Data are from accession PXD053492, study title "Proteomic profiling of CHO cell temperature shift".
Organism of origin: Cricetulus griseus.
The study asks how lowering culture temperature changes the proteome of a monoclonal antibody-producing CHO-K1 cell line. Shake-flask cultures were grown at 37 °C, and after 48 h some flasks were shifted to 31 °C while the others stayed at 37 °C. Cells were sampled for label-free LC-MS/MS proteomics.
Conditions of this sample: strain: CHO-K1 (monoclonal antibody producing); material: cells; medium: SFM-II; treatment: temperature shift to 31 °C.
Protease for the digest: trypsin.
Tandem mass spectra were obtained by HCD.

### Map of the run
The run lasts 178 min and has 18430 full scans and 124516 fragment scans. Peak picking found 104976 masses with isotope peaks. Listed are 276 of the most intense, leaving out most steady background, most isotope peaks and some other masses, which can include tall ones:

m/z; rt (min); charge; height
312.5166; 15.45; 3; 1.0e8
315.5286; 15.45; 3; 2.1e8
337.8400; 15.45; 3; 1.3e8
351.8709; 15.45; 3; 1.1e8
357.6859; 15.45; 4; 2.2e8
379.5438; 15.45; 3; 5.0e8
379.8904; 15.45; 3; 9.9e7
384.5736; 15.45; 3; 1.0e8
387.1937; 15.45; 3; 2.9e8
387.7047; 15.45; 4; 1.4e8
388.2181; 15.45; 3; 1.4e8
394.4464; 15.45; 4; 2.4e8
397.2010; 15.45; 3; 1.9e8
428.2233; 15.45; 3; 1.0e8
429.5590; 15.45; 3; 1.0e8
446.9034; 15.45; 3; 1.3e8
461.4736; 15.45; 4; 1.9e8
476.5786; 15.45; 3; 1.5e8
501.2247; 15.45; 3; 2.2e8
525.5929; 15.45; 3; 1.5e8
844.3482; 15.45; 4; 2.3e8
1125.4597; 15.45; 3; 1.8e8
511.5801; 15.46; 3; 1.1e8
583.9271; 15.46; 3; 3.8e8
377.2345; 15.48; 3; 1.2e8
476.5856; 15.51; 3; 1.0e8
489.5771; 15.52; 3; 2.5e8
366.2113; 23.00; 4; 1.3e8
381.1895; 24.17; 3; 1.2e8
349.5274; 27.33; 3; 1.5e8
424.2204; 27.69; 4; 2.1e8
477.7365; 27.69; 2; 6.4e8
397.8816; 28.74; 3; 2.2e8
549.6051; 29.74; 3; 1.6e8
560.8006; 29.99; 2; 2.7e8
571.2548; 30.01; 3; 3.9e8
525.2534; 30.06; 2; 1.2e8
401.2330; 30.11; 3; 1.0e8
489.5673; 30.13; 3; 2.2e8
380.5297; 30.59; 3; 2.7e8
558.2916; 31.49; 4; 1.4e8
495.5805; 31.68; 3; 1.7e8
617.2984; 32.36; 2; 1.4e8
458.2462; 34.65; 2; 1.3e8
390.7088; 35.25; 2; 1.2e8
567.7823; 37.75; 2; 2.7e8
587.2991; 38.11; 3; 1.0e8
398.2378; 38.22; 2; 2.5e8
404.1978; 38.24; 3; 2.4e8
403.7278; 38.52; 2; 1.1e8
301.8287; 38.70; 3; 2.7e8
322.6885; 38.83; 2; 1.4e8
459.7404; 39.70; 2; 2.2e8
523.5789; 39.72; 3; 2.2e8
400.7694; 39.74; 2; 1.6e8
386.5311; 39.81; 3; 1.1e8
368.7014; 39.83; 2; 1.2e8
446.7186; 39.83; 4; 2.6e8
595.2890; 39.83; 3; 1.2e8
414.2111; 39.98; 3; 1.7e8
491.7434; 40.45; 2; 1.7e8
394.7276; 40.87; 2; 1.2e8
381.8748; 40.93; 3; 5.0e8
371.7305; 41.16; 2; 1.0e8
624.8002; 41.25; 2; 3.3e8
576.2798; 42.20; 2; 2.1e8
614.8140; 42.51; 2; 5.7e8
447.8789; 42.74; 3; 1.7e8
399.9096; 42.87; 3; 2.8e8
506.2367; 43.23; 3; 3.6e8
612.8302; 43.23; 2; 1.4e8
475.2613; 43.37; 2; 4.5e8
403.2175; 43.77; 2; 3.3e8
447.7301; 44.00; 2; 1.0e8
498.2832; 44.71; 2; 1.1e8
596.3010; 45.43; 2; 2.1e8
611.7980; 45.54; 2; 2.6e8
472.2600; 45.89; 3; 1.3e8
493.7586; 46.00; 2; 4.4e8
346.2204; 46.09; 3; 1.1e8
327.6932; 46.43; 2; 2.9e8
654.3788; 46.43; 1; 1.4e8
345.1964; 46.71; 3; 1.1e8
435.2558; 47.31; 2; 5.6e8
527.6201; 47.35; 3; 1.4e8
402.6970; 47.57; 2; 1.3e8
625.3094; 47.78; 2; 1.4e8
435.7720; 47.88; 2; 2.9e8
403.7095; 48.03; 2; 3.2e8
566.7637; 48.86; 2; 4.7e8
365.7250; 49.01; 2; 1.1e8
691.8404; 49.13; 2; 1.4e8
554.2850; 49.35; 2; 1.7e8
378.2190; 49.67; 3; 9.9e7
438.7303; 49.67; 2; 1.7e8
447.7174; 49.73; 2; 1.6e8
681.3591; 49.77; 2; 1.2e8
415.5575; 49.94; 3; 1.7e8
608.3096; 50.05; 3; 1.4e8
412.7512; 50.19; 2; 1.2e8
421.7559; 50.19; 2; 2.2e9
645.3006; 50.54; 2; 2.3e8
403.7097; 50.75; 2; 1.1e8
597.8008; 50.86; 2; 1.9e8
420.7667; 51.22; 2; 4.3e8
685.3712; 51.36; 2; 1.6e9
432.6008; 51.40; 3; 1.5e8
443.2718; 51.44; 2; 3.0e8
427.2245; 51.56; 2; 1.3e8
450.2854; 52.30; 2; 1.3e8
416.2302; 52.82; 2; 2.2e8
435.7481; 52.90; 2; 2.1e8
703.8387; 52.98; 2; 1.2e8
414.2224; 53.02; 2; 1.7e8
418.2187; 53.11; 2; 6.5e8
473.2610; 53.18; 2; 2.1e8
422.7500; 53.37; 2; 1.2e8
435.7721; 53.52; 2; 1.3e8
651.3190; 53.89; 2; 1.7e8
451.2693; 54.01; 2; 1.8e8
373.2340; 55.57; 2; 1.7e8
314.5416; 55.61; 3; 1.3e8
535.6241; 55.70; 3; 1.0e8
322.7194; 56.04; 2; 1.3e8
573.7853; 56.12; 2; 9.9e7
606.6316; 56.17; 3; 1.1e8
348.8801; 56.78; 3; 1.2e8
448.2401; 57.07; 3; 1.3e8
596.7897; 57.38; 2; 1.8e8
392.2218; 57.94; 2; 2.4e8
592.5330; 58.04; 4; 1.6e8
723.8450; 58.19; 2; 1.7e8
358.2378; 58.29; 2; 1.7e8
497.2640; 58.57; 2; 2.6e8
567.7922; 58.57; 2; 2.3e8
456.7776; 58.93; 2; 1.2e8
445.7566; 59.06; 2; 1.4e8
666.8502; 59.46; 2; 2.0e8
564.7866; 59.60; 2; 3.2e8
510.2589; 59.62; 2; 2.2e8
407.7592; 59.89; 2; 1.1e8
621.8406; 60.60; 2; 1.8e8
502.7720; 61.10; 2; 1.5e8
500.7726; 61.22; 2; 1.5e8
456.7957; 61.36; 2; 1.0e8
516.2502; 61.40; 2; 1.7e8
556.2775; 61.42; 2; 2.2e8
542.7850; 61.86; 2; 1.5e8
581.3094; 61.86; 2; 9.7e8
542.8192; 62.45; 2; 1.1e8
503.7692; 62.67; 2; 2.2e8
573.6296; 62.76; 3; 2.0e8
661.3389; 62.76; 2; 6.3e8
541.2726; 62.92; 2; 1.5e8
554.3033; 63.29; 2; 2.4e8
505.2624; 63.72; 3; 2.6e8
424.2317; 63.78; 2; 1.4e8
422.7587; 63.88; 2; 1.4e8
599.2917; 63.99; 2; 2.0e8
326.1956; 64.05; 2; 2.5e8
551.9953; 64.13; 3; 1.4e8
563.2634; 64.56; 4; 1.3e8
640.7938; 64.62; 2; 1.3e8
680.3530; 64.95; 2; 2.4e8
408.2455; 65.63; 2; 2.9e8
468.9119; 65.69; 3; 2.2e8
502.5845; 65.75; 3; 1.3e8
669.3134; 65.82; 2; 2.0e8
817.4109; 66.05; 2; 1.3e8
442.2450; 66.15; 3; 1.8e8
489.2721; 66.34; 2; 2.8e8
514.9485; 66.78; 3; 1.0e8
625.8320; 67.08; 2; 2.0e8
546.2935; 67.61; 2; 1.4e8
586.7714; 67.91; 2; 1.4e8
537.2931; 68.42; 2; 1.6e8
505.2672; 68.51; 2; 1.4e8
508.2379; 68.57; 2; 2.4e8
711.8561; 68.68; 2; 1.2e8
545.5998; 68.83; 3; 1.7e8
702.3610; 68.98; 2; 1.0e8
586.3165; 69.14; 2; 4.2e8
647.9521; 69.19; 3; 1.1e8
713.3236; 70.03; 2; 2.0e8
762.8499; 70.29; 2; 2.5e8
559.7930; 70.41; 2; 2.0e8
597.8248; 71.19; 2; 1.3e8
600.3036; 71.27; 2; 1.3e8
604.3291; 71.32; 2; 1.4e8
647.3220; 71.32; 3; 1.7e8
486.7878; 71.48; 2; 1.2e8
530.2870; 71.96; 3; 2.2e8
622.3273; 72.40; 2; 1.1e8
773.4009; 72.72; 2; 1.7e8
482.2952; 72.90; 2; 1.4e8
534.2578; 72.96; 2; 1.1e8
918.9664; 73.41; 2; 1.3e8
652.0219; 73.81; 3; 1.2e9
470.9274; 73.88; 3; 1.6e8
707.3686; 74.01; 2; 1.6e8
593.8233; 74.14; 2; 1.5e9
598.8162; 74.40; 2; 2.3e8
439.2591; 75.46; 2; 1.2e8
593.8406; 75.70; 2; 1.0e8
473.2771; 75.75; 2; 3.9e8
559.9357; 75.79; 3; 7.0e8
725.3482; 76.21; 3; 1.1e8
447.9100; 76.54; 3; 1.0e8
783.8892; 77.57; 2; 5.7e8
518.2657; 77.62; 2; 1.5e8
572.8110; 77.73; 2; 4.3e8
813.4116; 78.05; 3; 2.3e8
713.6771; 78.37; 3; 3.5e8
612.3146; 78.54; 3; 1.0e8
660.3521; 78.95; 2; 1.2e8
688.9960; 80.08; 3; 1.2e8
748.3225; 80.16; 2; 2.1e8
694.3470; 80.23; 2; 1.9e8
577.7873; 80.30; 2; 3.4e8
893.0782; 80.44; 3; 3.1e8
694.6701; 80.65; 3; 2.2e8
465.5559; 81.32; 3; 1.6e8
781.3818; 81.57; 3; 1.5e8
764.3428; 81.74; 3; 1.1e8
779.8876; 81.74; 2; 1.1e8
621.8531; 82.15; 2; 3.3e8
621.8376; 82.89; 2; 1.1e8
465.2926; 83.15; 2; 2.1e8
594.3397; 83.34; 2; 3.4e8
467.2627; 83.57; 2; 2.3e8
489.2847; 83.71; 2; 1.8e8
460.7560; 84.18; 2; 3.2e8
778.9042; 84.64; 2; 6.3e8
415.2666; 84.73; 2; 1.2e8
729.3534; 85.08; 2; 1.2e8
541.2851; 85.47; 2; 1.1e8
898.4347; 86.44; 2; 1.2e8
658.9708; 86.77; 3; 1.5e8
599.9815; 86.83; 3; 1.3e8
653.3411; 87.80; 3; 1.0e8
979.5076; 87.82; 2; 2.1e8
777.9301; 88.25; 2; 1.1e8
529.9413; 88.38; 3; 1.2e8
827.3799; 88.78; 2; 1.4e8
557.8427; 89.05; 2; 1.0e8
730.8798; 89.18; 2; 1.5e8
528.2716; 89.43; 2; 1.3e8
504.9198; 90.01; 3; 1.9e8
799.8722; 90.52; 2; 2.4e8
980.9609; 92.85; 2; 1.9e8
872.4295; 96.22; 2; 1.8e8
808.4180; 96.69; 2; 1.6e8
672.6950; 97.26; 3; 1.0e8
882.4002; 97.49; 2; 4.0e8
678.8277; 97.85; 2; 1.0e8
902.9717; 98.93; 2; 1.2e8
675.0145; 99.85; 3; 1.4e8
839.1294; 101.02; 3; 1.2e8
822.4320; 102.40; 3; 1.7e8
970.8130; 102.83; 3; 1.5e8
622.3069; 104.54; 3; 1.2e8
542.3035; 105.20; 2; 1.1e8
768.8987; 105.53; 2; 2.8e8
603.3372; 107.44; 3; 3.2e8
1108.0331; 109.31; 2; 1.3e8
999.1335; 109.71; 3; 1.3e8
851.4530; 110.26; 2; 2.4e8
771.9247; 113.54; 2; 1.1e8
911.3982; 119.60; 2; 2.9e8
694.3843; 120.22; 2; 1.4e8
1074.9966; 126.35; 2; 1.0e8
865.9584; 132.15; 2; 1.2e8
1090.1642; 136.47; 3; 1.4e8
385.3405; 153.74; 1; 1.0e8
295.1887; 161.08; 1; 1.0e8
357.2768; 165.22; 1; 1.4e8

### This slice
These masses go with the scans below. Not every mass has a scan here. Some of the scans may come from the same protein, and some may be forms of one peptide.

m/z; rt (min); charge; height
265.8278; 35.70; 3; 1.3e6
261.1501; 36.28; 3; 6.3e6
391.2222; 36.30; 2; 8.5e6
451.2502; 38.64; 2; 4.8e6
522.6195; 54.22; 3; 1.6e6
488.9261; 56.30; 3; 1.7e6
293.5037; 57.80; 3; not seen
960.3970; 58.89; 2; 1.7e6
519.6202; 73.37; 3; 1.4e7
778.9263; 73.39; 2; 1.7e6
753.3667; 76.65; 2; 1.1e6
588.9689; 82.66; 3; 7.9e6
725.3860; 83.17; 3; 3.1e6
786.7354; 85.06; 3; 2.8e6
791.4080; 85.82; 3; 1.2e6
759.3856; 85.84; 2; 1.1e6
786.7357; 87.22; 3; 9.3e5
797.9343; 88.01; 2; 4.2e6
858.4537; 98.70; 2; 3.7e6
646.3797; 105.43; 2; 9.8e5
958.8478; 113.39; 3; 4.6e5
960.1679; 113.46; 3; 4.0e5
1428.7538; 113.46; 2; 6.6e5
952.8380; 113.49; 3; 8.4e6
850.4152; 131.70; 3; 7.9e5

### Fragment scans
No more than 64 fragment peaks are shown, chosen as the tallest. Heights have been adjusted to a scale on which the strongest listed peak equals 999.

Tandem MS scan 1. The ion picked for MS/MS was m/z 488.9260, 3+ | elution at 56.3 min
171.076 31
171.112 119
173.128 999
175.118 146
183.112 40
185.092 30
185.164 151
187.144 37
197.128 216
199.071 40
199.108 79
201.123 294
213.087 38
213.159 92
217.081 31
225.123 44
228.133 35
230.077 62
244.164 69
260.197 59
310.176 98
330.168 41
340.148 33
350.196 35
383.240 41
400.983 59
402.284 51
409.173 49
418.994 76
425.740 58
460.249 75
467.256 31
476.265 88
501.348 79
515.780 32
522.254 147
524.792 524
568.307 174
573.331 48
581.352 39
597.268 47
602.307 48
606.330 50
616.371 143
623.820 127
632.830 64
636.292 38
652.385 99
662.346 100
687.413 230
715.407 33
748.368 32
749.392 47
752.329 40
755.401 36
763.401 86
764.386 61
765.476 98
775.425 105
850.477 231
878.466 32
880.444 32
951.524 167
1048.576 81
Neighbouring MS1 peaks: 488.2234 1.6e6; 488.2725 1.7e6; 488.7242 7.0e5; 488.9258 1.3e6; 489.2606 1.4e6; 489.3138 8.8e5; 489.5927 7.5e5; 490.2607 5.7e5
Peak annotations:
  171.112 internal PT-CO
  173.128 a(2)
  175.118 y(1)
  183.112 b(2)-H2O
  185.092 internal SP
  199.071 internal ES-H2O
  199.108 internal PT
  201.123 b(2)
  217.081 internal ES
  330.168 b(3)
  402.284 y(3)
  425.740 y(7)²⁺
  467.256 y(8)-H2O²⁺
  476.265 y(8)²⁺
  501.348 y(4)
  524.792 y(9)²⁺
  568.307 y(10)²⁺
  616.371 y(5)
  623.820 y(11)-H2O²⁺
  632.830 y(11)²⁺
  687.413 y(6)
  850.477 y(7)
  951.524 y(8)
  1048.576 y(9)
Proposed peptide: SLESPTYADVVKR
Estimated probability: 0.99
Protein: Protein AHNAK2 isoform X2 (Ahnak2, A0A9J7FZR3)

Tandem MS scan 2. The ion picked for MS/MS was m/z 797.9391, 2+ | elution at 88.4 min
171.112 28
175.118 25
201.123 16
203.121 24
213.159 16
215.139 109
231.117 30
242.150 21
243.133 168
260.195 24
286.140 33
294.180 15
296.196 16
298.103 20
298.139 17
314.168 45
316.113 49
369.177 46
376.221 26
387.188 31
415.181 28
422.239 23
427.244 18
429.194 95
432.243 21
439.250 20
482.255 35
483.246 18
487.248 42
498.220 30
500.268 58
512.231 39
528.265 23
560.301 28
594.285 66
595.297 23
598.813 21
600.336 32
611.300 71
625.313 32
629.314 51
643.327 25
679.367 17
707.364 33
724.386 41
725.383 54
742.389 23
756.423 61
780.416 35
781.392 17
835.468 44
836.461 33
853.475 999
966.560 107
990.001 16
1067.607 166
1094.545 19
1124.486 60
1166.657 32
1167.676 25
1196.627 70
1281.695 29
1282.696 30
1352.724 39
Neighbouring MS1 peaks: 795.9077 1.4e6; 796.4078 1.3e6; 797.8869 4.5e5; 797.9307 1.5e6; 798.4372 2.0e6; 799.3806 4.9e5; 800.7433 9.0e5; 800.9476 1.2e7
Peak annotations:
  201.123 internal VT
  215.139 a(2)
  243.133 b(2)
  260.195 y(2)
  286.140 internal ADV
  294.180 internal PPV
  298.103 internal EAD-H2O
  314.168 b(3)
  316.113 internal EAD
  387.188 internal ADVT
  415.181 internal EADV
  422.239 internal PPVQ
  427.244 y(8)²⁺
  429.194 b(4)
  432.243 y(4)
  500.268 a(5)
  528.265 b(5)
  560.301 y(5)
  594.285 internal PPVQGD
  611.300 b(6)-H2O
  629.314 b(6)
  724.386 b(7)-H2O
  742.389 b(7)
  756.423 y(7)
  835.468 y(8)-H2O
  836.461 y(8)-NH3
  853.475 y(8)
  966.560 y(9)
  1067.607 y(10)
  1166.657 y(11)
  1281.695 y(12)
  1282.696 y(12)+i
  1352.724 y(13)
Proposed peptide: LEADVTLPPVQGDLK
Estimated probability: 0.99
Protein: Protein AHNAK2 isoform X2 (Ahnak2, A0A9J7FZR3)

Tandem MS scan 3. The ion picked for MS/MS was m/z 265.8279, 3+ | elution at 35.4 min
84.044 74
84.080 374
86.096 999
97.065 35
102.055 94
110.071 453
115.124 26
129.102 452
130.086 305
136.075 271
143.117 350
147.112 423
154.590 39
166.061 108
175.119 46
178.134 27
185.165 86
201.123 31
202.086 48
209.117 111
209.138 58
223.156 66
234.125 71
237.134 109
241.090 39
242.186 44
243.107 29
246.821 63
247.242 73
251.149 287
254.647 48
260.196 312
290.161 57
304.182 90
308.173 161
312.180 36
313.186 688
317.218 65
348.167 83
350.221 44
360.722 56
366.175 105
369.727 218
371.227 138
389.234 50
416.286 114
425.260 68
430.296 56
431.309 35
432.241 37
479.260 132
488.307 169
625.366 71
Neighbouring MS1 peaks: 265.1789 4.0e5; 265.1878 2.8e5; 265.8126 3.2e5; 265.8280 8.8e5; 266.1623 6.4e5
Peak annotations:
  84.044 immonium E-H2O
  84.080 immonium K-NH3
  86.096 immonium L/I
  102.055 immonium E
  110.071 immonium H
  129.102 y(1)-H2O
  130.086 y(1)-NH3
  143.117 a(2)
  147.112 y(1)
  154.590 b(3)²⁺
  209.138 internal HV-CO
  223.156 internal LH-CO
  237.134 internal HV
  242.186 y(2)-H2O
  246.821 y(6)³⁺
  251.149 internal LH
  260.196 y(2)
  290.161 b(3)-H2O
  304.182 y(5)-H2O²⁺
  308.173 b(3)
  313.186 y(5)²⁺
  348.167 internal HVE-H2O
  350.221 internal LHV
  360.722 y(6)-H2O²⁺
  366.175 internal HVE
  369.727 y(6)²⁺
  371.227 y(3)-H2O
  389.234 y(3)
  479.260 internal LHVE
  488.307 y(4)
  625.366 y(5)
Proposed peptide: GLHVELK
Estimated probability: 0.99
Protein: Protein AHNAK2 isoform X2 (Ahnak2, A0A9J7FZR3)

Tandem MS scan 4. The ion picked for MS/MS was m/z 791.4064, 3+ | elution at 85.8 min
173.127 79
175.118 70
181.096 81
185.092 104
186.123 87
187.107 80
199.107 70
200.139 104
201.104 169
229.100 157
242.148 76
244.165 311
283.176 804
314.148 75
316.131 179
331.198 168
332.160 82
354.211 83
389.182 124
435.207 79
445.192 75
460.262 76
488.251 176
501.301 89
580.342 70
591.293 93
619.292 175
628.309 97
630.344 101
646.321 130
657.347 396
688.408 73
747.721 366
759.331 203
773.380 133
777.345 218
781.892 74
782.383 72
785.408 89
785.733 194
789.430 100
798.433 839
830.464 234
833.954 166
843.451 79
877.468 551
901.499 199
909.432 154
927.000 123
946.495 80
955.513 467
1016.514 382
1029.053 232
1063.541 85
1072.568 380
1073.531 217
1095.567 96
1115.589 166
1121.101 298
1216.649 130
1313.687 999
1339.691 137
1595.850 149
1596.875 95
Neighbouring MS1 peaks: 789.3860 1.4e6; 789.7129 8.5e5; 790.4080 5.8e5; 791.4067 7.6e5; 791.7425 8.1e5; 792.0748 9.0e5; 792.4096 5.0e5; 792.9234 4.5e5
Peak annotations:
  181.096 internal PT-H2O
  185.092 internal PS
  186.123 internal GK
  187.107 internal VS
  199.107 internal PT
  201.104 a(2)
  229.100 b(2)
  242.148 y(5)-H2O²⁺
  244.165 y(2)
  283.176 internal PGK
  314.148 internal PSF-H2O
  316.131 b(3)
  331.198 y(3)
  332.160 internal PSF
  354.211 internal APGK
  389.182 internal PSFG
  445.192 b(4)-H2O
  488.251 internal PSFGV
  501.301 y(5)
  580.342 internal PGKPTV
  591.293 a(6)
  619.292 b(6)
  630.344 y(6)
  657.347 y(13)²⁺
  777.345 b(8)
  785.408 prec-H2O³⁺
  785.733 prec-NH3³⁺
  789.430 y(16)-H2O²⁺
  798.433 y(16)²⁺
  830.464 y(8)
  833.954 y(17)²⁺
  877.468 y(18)²⁺
  901.499 y(9)
  927.000 y(19)²⁺
  946.495 y(20)-H2O²⁺
  955.513 y(20)²⁺
  1016.514 y(10)
  1029.053 y(21)²⁺
  1063.541 y(22)-H2O²⁺
  1072.568 y(22)²⁺
  1115.589 y(11)
  1121.101 y(23)²⁺
  1216.649 y(12)
  1313.687 y(13)
  1339.691 b(14)-NH3
  1595.850 y(16)
Proposed peptide: MPSFGVSAPGKPTVDASLEVASPK
Estimated probability: 0.99
Protein: Protein AHNAK2 isoform X2 (Ahnak2, A0A9J7FZR3)

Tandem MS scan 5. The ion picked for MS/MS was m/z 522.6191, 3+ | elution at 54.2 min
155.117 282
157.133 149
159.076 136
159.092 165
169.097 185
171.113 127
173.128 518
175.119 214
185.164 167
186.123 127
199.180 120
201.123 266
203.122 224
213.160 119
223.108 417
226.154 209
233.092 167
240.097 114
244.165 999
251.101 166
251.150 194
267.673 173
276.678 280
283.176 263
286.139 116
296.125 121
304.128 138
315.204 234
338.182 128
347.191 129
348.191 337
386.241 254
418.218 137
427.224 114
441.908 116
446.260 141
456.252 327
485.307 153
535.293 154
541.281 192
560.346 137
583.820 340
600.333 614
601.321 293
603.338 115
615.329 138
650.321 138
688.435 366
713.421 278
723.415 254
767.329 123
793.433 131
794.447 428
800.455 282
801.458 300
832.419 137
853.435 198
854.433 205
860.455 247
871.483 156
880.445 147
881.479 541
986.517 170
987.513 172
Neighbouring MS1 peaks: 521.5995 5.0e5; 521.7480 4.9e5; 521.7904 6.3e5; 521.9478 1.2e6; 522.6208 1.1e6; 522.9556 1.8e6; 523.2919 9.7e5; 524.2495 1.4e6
Peak annotations:
  226.154 y(2)-H2O
  244.165 y(2)
  283.176 b(3)
  286.139 internal VDA
  315.204 y(3)
  348.191 b(7)²⁺
  386.241 y(4)
  418.218 b(9)-H2O²⁺
  427.224 b(9)²⁺
  485.307 y(5)
  541.281 b(11)²⁺
  600.333 y(6)
  713.421 y(7)
  800.455 y(8)
  853.435 b(9)
  854.433 b(9)+i
  871.483 y(9)
  986.517 y(10)
  987.513 y(10)+i
Proposed peptide: PGKPTVDASLDVAAPK
Estimated probability: 0.99
Protein: Protein AHNAK2 isoform X2 (Ahnak2, A0A9J7FZR3)

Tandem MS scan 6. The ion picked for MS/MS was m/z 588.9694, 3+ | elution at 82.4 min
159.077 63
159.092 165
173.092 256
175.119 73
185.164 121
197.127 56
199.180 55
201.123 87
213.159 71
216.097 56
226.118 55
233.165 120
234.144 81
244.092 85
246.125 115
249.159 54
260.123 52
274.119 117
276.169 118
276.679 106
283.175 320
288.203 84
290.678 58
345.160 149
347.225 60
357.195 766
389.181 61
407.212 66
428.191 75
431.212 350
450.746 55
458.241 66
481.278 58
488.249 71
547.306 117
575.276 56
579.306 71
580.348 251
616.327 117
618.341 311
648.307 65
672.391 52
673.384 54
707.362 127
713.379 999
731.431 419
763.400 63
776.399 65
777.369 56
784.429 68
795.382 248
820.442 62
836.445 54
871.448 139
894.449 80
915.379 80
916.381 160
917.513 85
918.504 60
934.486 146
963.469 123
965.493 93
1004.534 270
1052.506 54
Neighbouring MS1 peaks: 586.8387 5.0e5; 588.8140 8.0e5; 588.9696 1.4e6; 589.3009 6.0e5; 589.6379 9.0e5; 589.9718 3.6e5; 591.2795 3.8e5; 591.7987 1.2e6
Peak annotations:
  226.118 internal APG
  276.169 b(2)
  283.175 internal PGK
  357.195 y(7)²⁺
  389.181 internal PSFG
  407.212 b(3)
  431.212 y(4)
  481.278 internal PGKPT
  488.249 internal PSFGV
  575.276 internal PSFGVS
  616.327 y(6)
  707.362 b(14)-H2O²⁺
  713.379 y(7)
  777.369 b(7)-H2O
  795.382 b(7)
  871.448 y(9)
  894.449 b(8)
  963.469 b(9)-H2O
Proposed peptide: FKMPSFGVSAPGKPTVD
Estimated probability: 0.99
Protein: Protein AHNAK2 isoform X2 (Ahnak2, A0A9J7FZR3)

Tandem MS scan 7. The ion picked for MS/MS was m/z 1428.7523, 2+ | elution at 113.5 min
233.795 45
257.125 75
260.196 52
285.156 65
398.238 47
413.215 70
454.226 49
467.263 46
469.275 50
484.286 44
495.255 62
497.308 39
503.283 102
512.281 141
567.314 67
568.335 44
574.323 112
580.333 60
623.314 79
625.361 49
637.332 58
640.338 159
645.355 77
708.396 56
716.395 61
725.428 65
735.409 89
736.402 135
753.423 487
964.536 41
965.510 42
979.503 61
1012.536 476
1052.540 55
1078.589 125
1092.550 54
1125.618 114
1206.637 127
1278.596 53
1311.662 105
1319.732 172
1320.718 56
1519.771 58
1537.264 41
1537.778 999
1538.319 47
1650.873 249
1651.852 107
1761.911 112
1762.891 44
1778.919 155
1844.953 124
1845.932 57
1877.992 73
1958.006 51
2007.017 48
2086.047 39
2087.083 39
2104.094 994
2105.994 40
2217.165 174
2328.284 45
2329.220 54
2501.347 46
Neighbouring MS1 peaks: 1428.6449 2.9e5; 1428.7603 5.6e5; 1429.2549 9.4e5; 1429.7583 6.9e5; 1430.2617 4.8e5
Peak annotations:
  257.125 b(3)
  260.196 y(2)
  285.156 internal GQV
  398.238 internal GVQL
  413.215 b(5)
  454.226 internal PEVQ
  484.286 a(6)
  495.255 b(6)-NH3
  503.283 y(5)
  512.281 b(6)
  567.314 internal PEVQL
  574.323 y(6)
  623.314 b(7)-NH3
  640.338 b(7)
  645.355 y(7)
  716.395 y(8)
  725.428 a(8)
  735.409 b(8)-H2O
  736.402 b(8)-NH3
  753.423 b(8)
  979.503 b(10)
  1012.536 y(11)
  1052.540 y(21)²⁺
  1078.589 b(11)
  1125.618 y(12)
  1206.637 b(12)
  1319.732 b(13)
  1519.771 y(16)-H2O
  1537.778 y(16)
  1650.873 y(17)
  1761.911 y(18)-NH3
  1778.919 y(18)
  1844.953 b(18)
  1877.992 y(19)
  2007.017 y(20)
  2086.047 y(21)-H2O
  2087.083 y(21)-NH3
  2104.094 y(21)
  2217.165 y(22)
  2501.347 y(25)
Proposed peptide: AGQVGVQLPEVQLPEGELPAQAAAGADLK
Estimated probability: 0.99
Protein: Protein AHNAK2 isoform X2 (Ahnak2, A0A9J7FZR3)

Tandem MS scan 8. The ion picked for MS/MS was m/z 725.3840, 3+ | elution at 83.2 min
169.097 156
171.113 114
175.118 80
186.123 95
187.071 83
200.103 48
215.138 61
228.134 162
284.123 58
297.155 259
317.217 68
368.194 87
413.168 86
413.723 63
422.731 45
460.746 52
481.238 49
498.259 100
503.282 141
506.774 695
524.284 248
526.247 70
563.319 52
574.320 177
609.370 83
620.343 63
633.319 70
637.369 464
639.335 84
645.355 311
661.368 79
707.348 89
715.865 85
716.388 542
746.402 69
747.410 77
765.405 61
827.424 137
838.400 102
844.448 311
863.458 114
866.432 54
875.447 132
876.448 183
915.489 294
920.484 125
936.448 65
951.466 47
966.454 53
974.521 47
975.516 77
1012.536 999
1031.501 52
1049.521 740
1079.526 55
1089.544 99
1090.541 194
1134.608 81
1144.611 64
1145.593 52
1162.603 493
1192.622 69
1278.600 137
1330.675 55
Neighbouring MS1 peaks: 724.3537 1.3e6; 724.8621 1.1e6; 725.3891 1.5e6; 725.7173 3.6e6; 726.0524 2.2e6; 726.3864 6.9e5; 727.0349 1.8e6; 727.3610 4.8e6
Peak annotations:
  169.097 internal PA
  187.071 internal EG
  200.103 internal AQ
  284.123 internal PEG
  297.155 internal PAQ
  368.194 internal PAQA
  413.168 internal PEGE
  413.723 y(9)-H2O²⁺
  422.731 y(9)²⁺
  498.259 y(11)-NH3²⁺
  503.282 y(5)
  506.774 y(11)²⁺
  524.284 b(5)
  526.247 internal PEGEL
  563.319 y(12)²⁺
  574.320 y(6)
  609.370 a(6)
  620.343 b(6)-NH3
  637.369 b(6)
  645.355 y(7)
  716.388 y(8)
  827.424 y(9)-NH3
  844.448 y(9)
  863.458 b(8)
  915.489 y(10)
  920.484 b(9)
  1012.536 y(11)
  1031.501 b(10)-H2O
  1049.521 b(10)
  1134.608 a(11)
  1144.611 b(11)-H2O
  1145.593 b(11)-NH3
  1162.603 b(11)
  1330.675 b(13)
Proposed peptide: LPQGQLPEGELPAQAAAGADLK
Estimated probability: 0.98
Protein: Protein AHNAK2 isoform X2 (Ahnak2, A0A9J7FZR3)

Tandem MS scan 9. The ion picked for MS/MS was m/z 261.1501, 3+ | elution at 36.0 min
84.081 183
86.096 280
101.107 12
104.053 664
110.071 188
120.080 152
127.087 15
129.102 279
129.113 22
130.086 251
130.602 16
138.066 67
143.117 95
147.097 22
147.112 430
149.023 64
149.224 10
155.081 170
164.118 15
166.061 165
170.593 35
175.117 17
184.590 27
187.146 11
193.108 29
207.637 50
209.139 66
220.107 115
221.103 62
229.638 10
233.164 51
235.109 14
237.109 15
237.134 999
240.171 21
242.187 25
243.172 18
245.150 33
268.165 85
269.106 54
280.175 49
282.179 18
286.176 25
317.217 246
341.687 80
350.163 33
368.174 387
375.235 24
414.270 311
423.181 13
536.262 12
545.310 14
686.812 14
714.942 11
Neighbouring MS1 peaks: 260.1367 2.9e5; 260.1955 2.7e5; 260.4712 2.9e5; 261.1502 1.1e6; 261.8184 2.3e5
Peak annotations:
  84.081 immonium K-NH3
  86.096 immonium L/I
  101.107 immonium K
  104.053 immonium M
  110.071 immonium H
  127.087 internal PG-CO
  129.102 y(1)-H2O
  130.086 y(1)-NH3
  130.602 y(2)²⁺
  147.112 y(1)
  155.081 internal PG
  184.590 b(3)²⁺
  207.637 y(4)²⁺
  209.139 a(2)
  237.134 b(2)
  242.187 y(2)-H2O
  243.172 y(2)-NH3
  268.165 internal PGL
  269.106 internal HM
  317.217 y(3)
  341.687 y(6)²⁺
  350.163 b(3)-H2O
  368.174 b(3)
  414.270 y(4)
  423.181 internal HMPG
  545.310 y(5)
Proposed peptide: VHMPGLK
Estimated probability: 0.99
Protein: Protein AHNAK2 isoform X2 (Ahnak2, A0A9J7FZR3)

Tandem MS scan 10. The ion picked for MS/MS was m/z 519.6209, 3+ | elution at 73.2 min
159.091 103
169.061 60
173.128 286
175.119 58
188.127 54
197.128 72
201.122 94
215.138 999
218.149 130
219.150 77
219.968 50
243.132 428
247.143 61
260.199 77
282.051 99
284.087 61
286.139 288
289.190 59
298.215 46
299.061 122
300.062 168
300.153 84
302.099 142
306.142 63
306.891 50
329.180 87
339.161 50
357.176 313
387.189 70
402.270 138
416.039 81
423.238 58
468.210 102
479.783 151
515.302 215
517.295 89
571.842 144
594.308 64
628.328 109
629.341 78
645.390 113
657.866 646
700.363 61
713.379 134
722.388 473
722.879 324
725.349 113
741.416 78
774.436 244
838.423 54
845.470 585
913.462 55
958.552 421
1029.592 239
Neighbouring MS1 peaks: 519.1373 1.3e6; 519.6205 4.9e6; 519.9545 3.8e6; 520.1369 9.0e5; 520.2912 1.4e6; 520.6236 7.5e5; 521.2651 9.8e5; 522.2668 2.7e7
Peak annotations:
  201.122 y(2)-NH3
  215.138 a(2)
  218.149 y(2)
  243.132 b(2)
  284.087 internal EGD-H2O
  286.139 internal GDL
  289.190 y(3)
  300.153 b(3)
  302.099 internal EGD
  329.180 internal AEK
  357.176 internal GDLA
  402.270 y(4)
  423.238 y(8)²⁺
  479.783 y(9)²⁺
  515.302 y(10)²⁺
  517.295 y(5)
  571.842 y(11)²⁺
  645.390 y(6)
  657.866 y(13)²⁺
  713.379 y(14)-H2O²⁺
  722.388 y(14)²⁺
  774.436 y(7)
  845.470 y(8)
  958.552 y(9)
  1029.592 y(10)
Proposed peptide: LEGDLALAEKDLAAK
Estimated probability: 0.99
Protein: Protein AHNAK2 isoform X2 (Ahnak2, A0A9J7FZR3)

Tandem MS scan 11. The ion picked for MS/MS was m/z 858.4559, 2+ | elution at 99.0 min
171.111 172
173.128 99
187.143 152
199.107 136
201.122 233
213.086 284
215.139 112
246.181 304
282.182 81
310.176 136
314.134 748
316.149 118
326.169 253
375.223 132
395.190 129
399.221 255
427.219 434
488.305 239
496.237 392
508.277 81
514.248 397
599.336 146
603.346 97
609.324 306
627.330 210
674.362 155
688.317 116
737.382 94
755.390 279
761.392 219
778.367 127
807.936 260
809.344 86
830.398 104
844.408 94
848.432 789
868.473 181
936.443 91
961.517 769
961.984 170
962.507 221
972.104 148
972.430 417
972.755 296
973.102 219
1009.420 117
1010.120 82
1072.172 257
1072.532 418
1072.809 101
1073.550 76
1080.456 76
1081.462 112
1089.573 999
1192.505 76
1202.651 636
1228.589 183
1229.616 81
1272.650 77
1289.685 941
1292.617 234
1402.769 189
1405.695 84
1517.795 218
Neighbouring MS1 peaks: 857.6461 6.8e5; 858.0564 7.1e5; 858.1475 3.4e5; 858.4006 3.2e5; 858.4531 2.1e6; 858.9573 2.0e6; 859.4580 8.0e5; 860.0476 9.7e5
Peak annotations:
  171.111 a(2)
  173.128 internal LS-CO
  199.107 b(2)
  201.122 internal LS
  213.086 internal PD
  246.181 y(2)
  314.134 b(3)
  316.149 internal DLS
  326.169 internal PDL
  375.223 y(3)
  399.221 a(4)
  427.219 b(4)
  488.305 y(4)
  496.237 b(5)-H2O
  514.248 b(5)
  599.336 a(6)
  609.324 b(6)-H2O
  627.330 b(6)
  674.362 y(6)
  737.382 b(7)-H2O
  755.390 b(7)
  761.392 y(7)
  807.936 y(15)²⁺
  848.432 y(8)
  868.473 b(8)
  961.517 y(9)
  1072.532 y(10)-NH3
  1089.573 y(10)
  1202.651 y(11)
  1228.589 b(12)
  1272.650 y(12)-NH3
  1289.685 y(12)
  1402.769 y(13)
  1517.795 y(14)
Proposed peptide: TPDLSIQLSSADLEVK
Estimated probability: 0.99
Protein: Protein AHNAK2 isoform X2 (Ahnak2, A0A9J7FZR3)

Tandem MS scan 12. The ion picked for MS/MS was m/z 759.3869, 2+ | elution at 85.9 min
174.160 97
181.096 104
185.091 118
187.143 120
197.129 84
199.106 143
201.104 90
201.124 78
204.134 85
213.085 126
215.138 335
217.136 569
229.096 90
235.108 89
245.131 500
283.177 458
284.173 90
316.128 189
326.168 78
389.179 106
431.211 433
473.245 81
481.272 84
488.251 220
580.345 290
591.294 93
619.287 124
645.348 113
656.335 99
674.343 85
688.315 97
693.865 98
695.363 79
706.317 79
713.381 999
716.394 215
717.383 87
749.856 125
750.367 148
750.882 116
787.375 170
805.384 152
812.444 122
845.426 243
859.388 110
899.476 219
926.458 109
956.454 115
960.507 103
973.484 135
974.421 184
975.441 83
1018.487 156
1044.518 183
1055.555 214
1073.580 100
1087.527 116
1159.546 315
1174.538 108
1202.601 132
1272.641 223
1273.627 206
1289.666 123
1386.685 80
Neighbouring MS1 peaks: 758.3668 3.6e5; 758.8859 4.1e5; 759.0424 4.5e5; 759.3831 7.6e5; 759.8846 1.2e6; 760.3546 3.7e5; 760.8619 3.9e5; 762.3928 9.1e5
Peak annotations:
  201.104 a(2)
  229.096 b(2)
  283.177 internal PGK
  316.128 b(3)
  389.179 internal PSFG
  431.211 y(4)
  481.272 internal PGKPT
  580.345 internal PGKPTV
  591.294 a(6)
  619.287 b(6)
  688.315 b(7)-H2O
  693.865 y(14)²⁺
  695.363 y(7)-H2O
  706.317 b(7)
  713.381 y(7)
  750.367 prec-H2O²⁺
  787.375 b(8)-H2O
  805.384 b(8)
  812.444 y(8)
  899.476 y(9)
  1055.555 y(11)
  1272.641 y(13)-NH3
  1289.666 y(13)
Proposed peptide: MPSFGVSVPGKPTVD
Estimated probability: 0.99
Protein: Protein AHNAK2 isoform X2 (Ahnak2, A0A9J7FZR3)

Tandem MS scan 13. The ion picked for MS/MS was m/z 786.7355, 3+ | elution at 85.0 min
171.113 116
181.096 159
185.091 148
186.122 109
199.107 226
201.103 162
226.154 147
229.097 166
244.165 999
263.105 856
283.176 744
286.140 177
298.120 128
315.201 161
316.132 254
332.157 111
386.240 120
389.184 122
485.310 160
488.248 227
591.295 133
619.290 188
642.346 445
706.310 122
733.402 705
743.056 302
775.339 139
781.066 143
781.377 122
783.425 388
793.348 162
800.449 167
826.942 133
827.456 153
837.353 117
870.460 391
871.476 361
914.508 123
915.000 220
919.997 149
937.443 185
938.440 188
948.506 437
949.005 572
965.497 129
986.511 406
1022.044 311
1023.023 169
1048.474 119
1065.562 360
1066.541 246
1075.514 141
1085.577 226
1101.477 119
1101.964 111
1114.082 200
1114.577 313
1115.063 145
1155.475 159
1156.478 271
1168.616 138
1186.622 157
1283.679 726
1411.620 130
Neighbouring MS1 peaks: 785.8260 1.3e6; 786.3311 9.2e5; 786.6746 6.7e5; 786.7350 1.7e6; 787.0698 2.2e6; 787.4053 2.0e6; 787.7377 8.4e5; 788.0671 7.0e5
Compared with scan 5, the neutral mass is about 792.35 Da heavier. Shared peaks include that scan's y(2), y(3), y(4), y(5), y(8), y(9) and y(10). Shifted by that mass, divided by the ion's charge: scan 5's b(3) to 1075.514 (b(11) here), b(11)²⁺ to 937.443 (b(19)²⁺ here).
Peak annotations:
  171.113 internal VA
  181.096 internal PT-H2O
  185.091 internal PS
  186.122 internal GK
  199.107 internal PT
  201.103 a(2)
  226.154 y(2)-H2O
  229.097 b(2)
  244.165 y(2)
  283.176 internal PGK
  286.140 internal VDA
  298.120 b(3)-H2O
  315.201 y(3)
  316.132 b(3)
  332.157 internal PSF
  386.240 y(4)
  485.310 y(5)
  488.248 internal PSFGV
  591.295 a(6)
  619.290 b(6)
  642.346 y(13)²⁺
  706.310 b(7)
  743.056 y(23)³⁺
  775.339 b(8)-H2O
  781.066 prec-NH3³⁺
  783.425 y(16)²⁺
  793.348 b(8)
  800.449 y(8)
  826.942 y(17)²⁺
  870.460 y(18)²⁺
  871.476 y(9)
  919.997 y(19)²⁺
  937.443 b(19)²⁺
  948.506 y(20)²⁺
  949.005 y(20)²⁺+i
  986.511 y(10)
  1022.044 y(21)²⁺
  1065.562 y(22)²⁺
  1075.514 b(11)
  1085.577 y(11)
  1114.082 y(23)²⁺
  1114.577 y(23)²⁺+i
  1168.616 y(12)-H2O
  1186.622 y(12)
  1283.679 y(13)
Proposed peptide: MPSFGVSSPGKPTVDASLDVAAPK
Estimated probability: 0.99
Protein: Protein AHNAK2 isoform X2 (Ahnak2, A0A9J7FZR3)

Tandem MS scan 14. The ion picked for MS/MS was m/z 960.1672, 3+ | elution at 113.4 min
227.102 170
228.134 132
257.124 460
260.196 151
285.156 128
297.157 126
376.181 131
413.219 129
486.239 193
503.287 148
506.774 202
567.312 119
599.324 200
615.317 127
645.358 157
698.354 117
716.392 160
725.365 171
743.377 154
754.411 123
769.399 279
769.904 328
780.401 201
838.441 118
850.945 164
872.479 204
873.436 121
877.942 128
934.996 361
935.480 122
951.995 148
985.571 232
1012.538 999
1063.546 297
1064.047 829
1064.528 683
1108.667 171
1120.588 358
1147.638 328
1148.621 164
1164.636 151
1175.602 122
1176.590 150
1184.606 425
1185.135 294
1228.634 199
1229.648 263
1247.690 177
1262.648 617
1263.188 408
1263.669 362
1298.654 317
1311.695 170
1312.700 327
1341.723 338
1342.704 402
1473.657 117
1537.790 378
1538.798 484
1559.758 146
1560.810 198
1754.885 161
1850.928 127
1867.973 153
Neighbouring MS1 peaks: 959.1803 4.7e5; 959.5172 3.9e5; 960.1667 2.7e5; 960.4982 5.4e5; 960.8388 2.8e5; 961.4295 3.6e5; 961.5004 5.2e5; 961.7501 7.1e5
Peak annotations:
  257.124 b(3)
  260.196 y(2)
  285.156 internal GQV
  297.157 internal PAQ
  413.219 b(5)
  503.287 y(5)
  506.774 y(11)²⁺
  645.358 y(7)
  716.392 y(8)
  769.399 y(16)²⁺
  769.904 y(16)²⁺+i
  1012.538 y(11)
  1063.546 y(21)²⁺
  1175.602 y(23)-NH3²⁺
  1228.634 b(12)
  1229.648 b(12)+i
  1311.695 y(14)
  1341.723 b(13)
  1537.790 y(16)
  1538.798 y(16)+i
Proposed peptide: AGQVGVQLPEVQLPEGELPAQAAAGADLK with a sodium ion in place of a proton (+21.982 Da) (unlocalised)
Estimated probability: 0.40
Protein: Protein AHNAK2 isoform X2 (Ahnak2, A0A9J7FZR3), if the peptide is right

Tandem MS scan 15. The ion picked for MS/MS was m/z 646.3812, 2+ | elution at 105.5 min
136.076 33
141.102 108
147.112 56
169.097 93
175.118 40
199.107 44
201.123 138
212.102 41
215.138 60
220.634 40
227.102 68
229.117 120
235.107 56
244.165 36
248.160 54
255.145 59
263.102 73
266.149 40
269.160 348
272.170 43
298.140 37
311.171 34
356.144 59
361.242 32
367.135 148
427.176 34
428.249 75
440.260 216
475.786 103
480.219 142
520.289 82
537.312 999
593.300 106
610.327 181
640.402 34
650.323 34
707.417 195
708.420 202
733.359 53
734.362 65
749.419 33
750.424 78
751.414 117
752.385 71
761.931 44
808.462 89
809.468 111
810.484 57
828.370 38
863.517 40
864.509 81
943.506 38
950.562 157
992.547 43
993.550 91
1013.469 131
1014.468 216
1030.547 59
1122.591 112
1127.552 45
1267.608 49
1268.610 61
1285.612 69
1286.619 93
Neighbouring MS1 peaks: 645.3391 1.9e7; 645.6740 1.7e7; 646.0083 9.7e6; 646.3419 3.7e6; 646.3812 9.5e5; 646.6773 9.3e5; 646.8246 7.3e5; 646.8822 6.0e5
Peak annotations:
  147.112 y(1)
  201.123 a(2)
  229.117 b(2)
  244.165 y(2)
  428.249 y(4)
  475.786 y(9)²⁺
  640.402 y(6)
  864.509 b(8)
  950.562 y(9)
Proposed peptide: DLLPNVLVPSPK
Estimated probability: 0.90
Protein: Protein AHNAK2 isoform X2 (Ahnak2, A0A9J7FZR3)
Probable second peptide in the scan: DNHLLGTFDLTGIPPAPR, charge 3, m/z 645.34; its peaks: y(1) 175.118, y(2) 272.170, b(3) 367.135, y(4) 440.260, b(4) 480.219, y(5) 537.312, b(5) 593.300, b(6) 650.323, y(7) 707.417, y(8) 808.462, b(9) 1013.469

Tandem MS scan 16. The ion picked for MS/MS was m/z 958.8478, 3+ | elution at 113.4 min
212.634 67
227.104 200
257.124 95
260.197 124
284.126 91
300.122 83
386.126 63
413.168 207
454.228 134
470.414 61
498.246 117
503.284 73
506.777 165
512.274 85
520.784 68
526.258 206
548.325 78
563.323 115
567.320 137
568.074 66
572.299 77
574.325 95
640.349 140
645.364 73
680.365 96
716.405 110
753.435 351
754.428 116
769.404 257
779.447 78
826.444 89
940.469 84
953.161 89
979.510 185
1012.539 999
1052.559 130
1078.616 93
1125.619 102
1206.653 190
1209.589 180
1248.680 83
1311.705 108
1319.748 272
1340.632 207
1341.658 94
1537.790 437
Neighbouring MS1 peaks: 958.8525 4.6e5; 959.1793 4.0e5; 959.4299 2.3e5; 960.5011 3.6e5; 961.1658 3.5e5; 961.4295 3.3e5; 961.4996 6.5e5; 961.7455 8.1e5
Peak annotations:
  227.104 internal PE
  260.197 y(2)
  284.126 internal PEG
  413.168 internal PEGE
  503.284 y(5)
  506.777 y(11)²⁺
  526.258 b(6)-NH3
  563.323 y(12)²⁺
  567.320 internal PEVQL
  574.325 y(6)
  645.364 y(7)
  716.405 y(8)
  769.404 y(16)²⁺
  826.444 y(9)-H2O
  1012.539 y(11)
  1052.559 y(21)²⁺
  1125.619 y(12)
  1206.653 y(24)-NH3²⁺
  1311.705 y(14)
  1537.790 y(16)
Proposed peptide: TGQ[Deamidated]VGVILPEVQLPEGELPAQAAAGADLK at M+2
Estimated probability: 0.55
Could also be: TGQVGVILPEVQLPEGELPAQAAAGADLK at M+3 (confidence 0.30)
Protein: Protein AHNAK2 isoform X2 (Ahnak2, A0A9J7FZR3)

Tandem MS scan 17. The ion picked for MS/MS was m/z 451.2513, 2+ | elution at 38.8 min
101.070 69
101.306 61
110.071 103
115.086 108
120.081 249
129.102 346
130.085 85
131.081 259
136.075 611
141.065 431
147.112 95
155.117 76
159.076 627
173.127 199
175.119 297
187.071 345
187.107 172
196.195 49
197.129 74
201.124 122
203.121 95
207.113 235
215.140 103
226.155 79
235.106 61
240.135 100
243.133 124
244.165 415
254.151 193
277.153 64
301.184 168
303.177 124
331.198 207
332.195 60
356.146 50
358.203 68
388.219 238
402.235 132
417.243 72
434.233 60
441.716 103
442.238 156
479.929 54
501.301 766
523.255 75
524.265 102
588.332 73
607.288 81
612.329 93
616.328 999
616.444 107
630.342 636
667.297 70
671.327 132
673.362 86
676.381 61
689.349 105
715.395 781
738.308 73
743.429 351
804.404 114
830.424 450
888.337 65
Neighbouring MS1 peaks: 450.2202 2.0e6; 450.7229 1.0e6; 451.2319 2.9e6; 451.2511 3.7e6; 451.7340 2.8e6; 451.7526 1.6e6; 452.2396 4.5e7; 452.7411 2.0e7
Relative to scan 4, the neutral mass is about 1470.71 Da lighter. The peaks in common include that scan's y(2), y(3), y(5) and y(6).
Peak annotations:
  129.102 y(1)-H2O
  130.085 y(1)-NH3
  131.081 a(2)
  141.065 b(2)-H2O
  147.112 y(1)
  159.076 b(2)
  226.155 y(2)-H2O
  244.165 y(2)
  254.151 b(3)-H2O
  331.198 y(3)
  402.235 y(4)
  501.301 y(5)
  612.329 y(6)-H2O
  630.342 y(6)
  743.429 y(7)
Proposed peptide: ASLEVASPK
Estimated probability: 0.99
Protein: Protein AHNAK2 isoform X2 (Ahnak2, A0A9J7FZR3)

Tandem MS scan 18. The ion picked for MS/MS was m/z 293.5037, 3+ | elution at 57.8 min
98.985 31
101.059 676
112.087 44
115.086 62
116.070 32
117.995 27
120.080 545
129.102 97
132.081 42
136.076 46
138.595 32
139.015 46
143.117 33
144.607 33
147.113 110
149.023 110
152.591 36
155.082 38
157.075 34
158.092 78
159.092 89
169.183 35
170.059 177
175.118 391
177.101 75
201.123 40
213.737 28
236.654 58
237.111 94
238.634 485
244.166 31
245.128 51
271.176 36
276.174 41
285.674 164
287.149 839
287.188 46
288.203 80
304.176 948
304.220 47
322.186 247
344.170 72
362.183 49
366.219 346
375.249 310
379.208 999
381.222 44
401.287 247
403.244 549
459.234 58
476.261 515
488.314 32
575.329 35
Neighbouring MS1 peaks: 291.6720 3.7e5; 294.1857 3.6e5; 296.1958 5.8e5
Peak annotations:
  112.087 immonium R-NH3
  120.080 immonium F
  152.591 b(2)²⁺
  155.082 internal PG
  158.092 y(1)-NH3
  175.118 y(1)
  238.634 y(4)²⁺
  287.149 b(2)-NH3
  304.176 b(2)
  322.186 y(2)
  362.183 y(3)-NH3
  366.219 y(6)²⁺
  375.249 a(3)
  379.208 y(3)
  403.244 b(3)
  459.234 y(4)-NH3
  476.261 y(4)
  575.329 y(5)
Proposed peptide: FRVPGFR
Estimated probability: 0.99
Protein: Protein AHNAK2 isoform X2 (Ahnak2, A0A9J7FZR3)

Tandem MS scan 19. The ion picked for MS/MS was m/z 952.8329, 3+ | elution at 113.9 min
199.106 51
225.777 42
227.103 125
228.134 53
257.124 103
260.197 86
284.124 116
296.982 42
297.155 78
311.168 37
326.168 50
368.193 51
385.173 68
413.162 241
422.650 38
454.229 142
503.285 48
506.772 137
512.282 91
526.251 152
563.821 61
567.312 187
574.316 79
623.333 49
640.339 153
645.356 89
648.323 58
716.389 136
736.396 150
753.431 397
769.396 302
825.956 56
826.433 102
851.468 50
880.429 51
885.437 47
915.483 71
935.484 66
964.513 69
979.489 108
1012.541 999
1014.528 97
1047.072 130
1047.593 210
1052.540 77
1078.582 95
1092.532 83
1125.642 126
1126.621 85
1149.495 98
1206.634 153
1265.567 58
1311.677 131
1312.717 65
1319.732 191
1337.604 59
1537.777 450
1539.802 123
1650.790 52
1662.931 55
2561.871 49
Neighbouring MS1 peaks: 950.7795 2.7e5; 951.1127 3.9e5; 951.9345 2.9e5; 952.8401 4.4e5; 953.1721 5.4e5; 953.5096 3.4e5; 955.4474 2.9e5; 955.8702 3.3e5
The same neutral mass as scan 7, in a different charge state and at about the same time. The peaks in common include scan 7's y(5), y(6), y(7), y(8), y(11), y(12), y(16) and y(21)²⁺.
Peak annotations:
  199.106 internal PE-CO
  227.103 internal PE
  228.134 internal QV
  257.124 b(3)
  260.197 y(2)
  284.124 internal PEG
  297.155 internal PAQ
  326.168 internal PEV
  368.193 internal PAQA
  413.162 internal PEGE
  454.229 internal PEVQ
  503.285 y(5)
  506.772 y(11)²⁺
  512.282 b(6)
  526.251 internal PEGEL
  567.312 internal PEVQL
  574.316 y(6)
  640.339 b(7)
  645.356 y(7)
  716.389 y(8)
  736.396 b(8)-NH3
  753.431 b(8)
  769.396 y(16)²⁺
  826.433 y(9)-H2O
  915.483 y(10)
  1012.541 y(11)
  1052.540 y(21)²⁺
  1078.582 b(11)
  1125.642 y(12)
  1206.634 b(12)
  1311.677 y(14)
  1319.732 b(13)
  1537.777 y(16)
Proposed peptide: AGQVGVQLPEVQLPEGELPAQAAAGADLK
Estimated probability: 0.99
Protein: Protein AHNAK2 isoform X2 (Ahnak2, A0A9J7FZR3)

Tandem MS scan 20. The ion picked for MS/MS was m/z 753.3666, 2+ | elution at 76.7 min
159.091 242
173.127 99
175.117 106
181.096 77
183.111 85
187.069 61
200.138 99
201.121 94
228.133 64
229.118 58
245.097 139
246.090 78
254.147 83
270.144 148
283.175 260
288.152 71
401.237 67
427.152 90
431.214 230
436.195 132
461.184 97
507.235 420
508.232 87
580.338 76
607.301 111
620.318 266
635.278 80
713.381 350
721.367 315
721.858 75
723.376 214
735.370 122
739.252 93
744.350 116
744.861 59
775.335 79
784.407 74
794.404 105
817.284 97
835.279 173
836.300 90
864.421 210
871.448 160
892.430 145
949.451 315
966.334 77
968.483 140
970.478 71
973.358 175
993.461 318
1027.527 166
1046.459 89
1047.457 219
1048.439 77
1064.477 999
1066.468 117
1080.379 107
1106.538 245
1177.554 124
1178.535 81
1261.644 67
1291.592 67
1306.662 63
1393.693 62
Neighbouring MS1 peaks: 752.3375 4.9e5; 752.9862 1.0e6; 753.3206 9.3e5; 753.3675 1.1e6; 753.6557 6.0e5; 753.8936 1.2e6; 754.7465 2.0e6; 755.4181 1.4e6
Against scan 6, the neutral mass is about 259.17 Da lighter. Shared peaks include that scan's y(4), y(7) and y(9). Shifted by that mass: that scan's b(8) to 635.278 (b(6) here).
Peak annotations:
  181.096 b(2)-CH4SO
  245.097 b(2)
  431.214 y(4)
  461.184 b(4)-H2O
  635.278 b(6)
  713.381 y(7)
  721.367 prec-CH4SO²⁺
  744.350 prec-H2O²⁺
  744.861 prec-NH3²⁺
  775.335 b(8)-H2O
  784.407 y(8)
  871.448 y(9)
  1027.527 y(11)
  1261.644 y(13)
Proposed peptide: M[Oxidation]PSFGVSAPGKPTVD
Estimated probability: 0.90
Protein: Protein AHNAK2 isoform X2 (Ahnak2, A0A9J7FZR3)

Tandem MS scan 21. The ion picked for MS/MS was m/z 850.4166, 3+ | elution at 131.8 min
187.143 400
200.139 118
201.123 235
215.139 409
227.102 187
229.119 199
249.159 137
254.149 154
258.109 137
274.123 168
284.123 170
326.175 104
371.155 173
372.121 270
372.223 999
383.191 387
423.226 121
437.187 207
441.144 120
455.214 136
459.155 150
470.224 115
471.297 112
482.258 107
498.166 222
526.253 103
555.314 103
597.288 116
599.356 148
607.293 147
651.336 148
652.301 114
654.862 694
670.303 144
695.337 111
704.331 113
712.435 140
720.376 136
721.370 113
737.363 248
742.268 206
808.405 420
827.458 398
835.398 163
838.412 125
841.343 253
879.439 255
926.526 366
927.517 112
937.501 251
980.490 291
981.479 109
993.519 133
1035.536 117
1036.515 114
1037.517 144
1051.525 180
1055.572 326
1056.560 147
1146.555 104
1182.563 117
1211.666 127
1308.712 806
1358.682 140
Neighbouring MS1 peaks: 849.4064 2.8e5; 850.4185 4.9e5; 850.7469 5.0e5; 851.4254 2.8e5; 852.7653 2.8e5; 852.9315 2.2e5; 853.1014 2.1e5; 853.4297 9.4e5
Peak annotations:
  200.139 y(2)-H2O
  201.123 y(2)-NH3
  227.102 internal PE
  229.119 internal EV
  254.149 internal PGV
  284.123 internal GPE
  371.155 internal SGPE
  372.121 b(3)
  372.223 y(4)
  383.191 internal GPEV
  441.144 b(4)-H2O
  455.214 internal PEVE
  459.155 b(4)
  471.297 y(5)
  482.258 internal PGVEV
  498.166 b(5)-H2O
  526.253 internal PEVEA
  597.288 internal PGVEVD
  599.356 y(6)
  654.862 y(13)²⁺
  712.435 y(7)
  742.268 b(7)
  827.458 y(8)
  841.343 b(8)
  926.526 y(9)
  1055.572 y(10)
  1211.666 y(12)
  1308.712 y(13)
Proposed peptide: C[Pyro-carbamidomethyl]EVSGPEVEASLPGVEVDIQVPGAK
Estimated probability: 0.70
Protein: Protein AHNAK2 isoform X2 (Ahnak2, A0A9J7FZR3), if the peptide is right

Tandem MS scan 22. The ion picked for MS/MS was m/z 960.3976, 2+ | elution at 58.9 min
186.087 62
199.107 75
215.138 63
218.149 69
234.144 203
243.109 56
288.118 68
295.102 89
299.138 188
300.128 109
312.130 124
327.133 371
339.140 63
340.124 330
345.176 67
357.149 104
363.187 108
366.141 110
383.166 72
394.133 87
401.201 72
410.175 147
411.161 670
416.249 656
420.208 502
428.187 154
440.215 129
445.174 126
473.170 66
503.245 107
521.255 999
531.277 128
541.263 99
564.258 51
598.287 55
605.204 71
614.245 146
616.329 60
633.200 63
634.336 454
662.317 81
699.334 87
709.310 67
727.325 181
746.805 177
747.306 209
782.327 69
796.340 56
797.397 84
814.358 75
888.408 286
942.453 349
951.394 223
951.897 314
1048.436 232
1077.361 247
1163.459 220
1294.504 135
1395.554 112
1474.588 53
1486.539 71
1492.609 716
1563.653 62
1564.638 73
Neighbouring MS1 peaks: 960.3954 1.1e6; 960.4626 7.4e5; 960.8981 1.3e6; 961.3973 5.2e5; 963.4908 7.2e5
Peak annotations:
  186.087 b(2)
  199.107 internal PT
  218.149 y(2)
  243.109 b(3)
  300.128 internal GGNA
  339.140 b(4)-H2O
  340.124 b(4)-NH3
  357.149 b(4)
  410.175 b(5)-H2O
  411.161 b(5)-NH3
  416.249 y(4)
  428.187 b(5)
  445.174 internal PTMD
  473.170 internal PEMD
  531.277 y(5)
  605.204 internal PTMDC[Carbamidomethyl]
  662.317 y(6)
  746.805 y(13)²⁺
  747.306 y(13)²⁺+i
  782.327 y(14)²⁺
  888.408 y(8)
  951.394 prec-H2O²⁺
  951.897 prec-NH3²⁺
  1048.436 y(9)
  1163.459 y(10)
  1294.504 y(11)
  1395.554 y(12)
  1474.588 y(13)-H2O
  1486.539 b(14)-H2O
  1492.609 y(13)
  1563.653 y(14)
Proposed peptide: QGGNAPTMDC[Carbamidomethyl]PEMDPTAK
Estimated probability: 0.99
Protein: Protein AHNAK2 isoform X2 (Ahnak2, A0A9J7FZR3)

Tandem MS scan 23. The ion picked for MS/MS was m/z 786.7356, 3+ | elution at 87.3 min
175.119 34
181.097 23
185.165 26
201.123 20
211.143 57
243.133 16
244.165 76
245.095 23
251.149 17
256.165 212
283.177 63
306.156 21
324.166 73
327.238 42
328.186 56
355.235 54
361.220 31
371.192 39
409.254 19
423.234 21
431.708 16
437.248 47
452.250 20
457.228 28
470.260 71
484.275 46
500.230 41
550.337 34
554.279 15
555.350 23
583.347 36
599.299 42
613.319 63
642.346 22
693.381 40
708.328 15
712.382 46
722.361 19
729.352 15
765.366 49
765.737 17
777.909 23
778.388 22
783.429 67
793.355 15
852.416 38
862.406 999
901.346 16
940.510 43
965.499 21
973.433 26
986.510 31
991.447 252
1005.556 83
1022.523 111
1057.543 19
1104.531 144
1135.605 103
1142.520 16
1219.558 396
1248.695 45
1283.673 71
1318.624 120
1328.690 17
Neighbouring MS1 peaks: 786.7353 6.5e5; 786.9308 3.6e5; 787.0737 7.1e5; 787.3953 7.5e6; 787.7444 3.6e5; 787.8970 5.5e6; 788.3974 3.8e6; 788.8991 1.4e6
Peak annotations:
  181.097 b(2)-CH4SO
  244.165 y(2)
  245.095 b(2)
  642.346 y(13)²⁺
  729.352 b(8)-CH4SO
  783.429 y(16)²⁺
  793.355 b(8)
  940.510 y(20)²⁺
  986.510 y(10)
  1057.543 y(22)²⁺
  1283.673 y(13)
Proposed peptide: M[Oxidation]PSFGVSAPGKPTVDASLDVAAPK
Estimated probability: 0.90
Protein: Protein AHNAK2 isoform X2 (Ahnak2, A0A9J7FZR3)
Probable second peptide in the scan: AALVDLEPGTMDSVR, charge 2, m/z 787.39; its peaks: y(1) 175.119, b(3) 256.165, b(4) 355.235, y(3) 361.220, b(5) 470.260, b(6) 583.347, b(7) 712.382, y(8) 862.406, y(9) 991.447, y(10) 1104.531, y(11) 1219.558, y(12) 1318.624

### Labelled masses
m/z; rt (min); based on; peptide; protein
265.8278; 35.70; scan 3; GLHVELK; Ahnak2
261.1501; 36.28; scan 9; VHMPGLK; Ahnak2
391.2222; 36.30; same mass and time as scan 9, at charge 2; VHMPGLK; Ahnak2
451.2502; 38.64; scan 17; ASLEVASPK; Ahnak2
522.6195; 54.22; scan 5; PGKPTVDASLDVAAPK; Ahnak2
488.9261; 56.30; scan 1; SLESPTYADVVKR; Ahnak2
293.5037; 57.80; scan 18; FRVPGFR; Ahnak2
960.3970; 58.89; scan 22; QGGNAPTMDC[Carbamidomethyl]PEMDPTAK; Ahnak2
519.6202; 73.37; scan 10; LEGDLALAEKDLAAK; Ahnak2
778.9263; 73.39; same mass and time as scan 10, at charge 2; LEGDLALAEKDLAAK; Ahnak2
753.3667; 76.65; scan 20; M[Oxidation]PSFGVSAPGKPTVD; Ahnak2
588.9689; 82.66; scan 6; FKMPSFGVSAPGKPTVD; Ahnak2
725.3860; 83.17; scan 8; LPQGQLPEGELPAQAAAGADLK; Ahnak2
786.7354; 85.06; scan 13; MPSFGVSSPGKPTVDASLDVAAPK; Ahnak2
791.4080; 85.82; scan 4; MPSFGVSAPGKPTVDASLEVASPK; Ahnak2
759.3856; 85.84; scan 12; MPSFGVSVPGKPTVD; Ahnak2
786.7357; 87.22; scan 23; M[Oxidation]PSFGVSAPGKPTVDASLDVAAPK; Ahnak2
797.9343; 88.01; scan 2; LEADVTLPPVQGDLK; Ahnak2
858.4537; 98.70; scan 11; TPDLSIQLSSADLEVK; Ahnak2
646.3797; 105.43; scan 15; DLLPNVLVPSPK; Ahnak2
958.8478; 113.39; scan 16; TGQ[Deamidated]VGVILPEVQLPEGELPAQAAAGADLK at M+2 (uncertain); Ahnak2
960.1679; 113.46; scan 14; AGQVGVQLPEVQLPEGELPAQAAAGADLK plus a sodium ion in place of a proton (+21.982 Da), site not determined (only a guess); Ahnak2, if the peptide is right
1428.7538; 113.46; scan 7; AGQVGVQLPEVQLPEGELPAQAAAGADLK; Ahnak2
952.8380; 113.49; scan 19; AGQVGVQLPEVQLPEGELPAQAAAGADLK; Ahnak2
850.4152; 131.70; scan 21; C[Pyro-carbamidomethyl]EVSGPEVEASLPGVEVDIQVPGAK (uncertain); Ahnak2, if the peptide is right

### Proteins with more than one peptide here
- Scans 1, 2, 3, 4, 5, 6, 7, 8, 9, 10, 11, 12, 13, 15, 16, 17, 18, 19, 20, 22 and 23: 20 peptides of Protein AHNAK2 isoform X2 (Ahnak2, A0A9J7FZR3). These scans cover residues 969-1009, 1026-1054, 1060-1066, 1116-1130, 1141-1164, 1180-1224, 2813-2836, 3086-3092, 3656-3670, 3718-3739, 5242-5253, 5598-5615, 5631-5637 and 5700-5712 of its 6223 residues. Scans 14 and 21 may belong here too.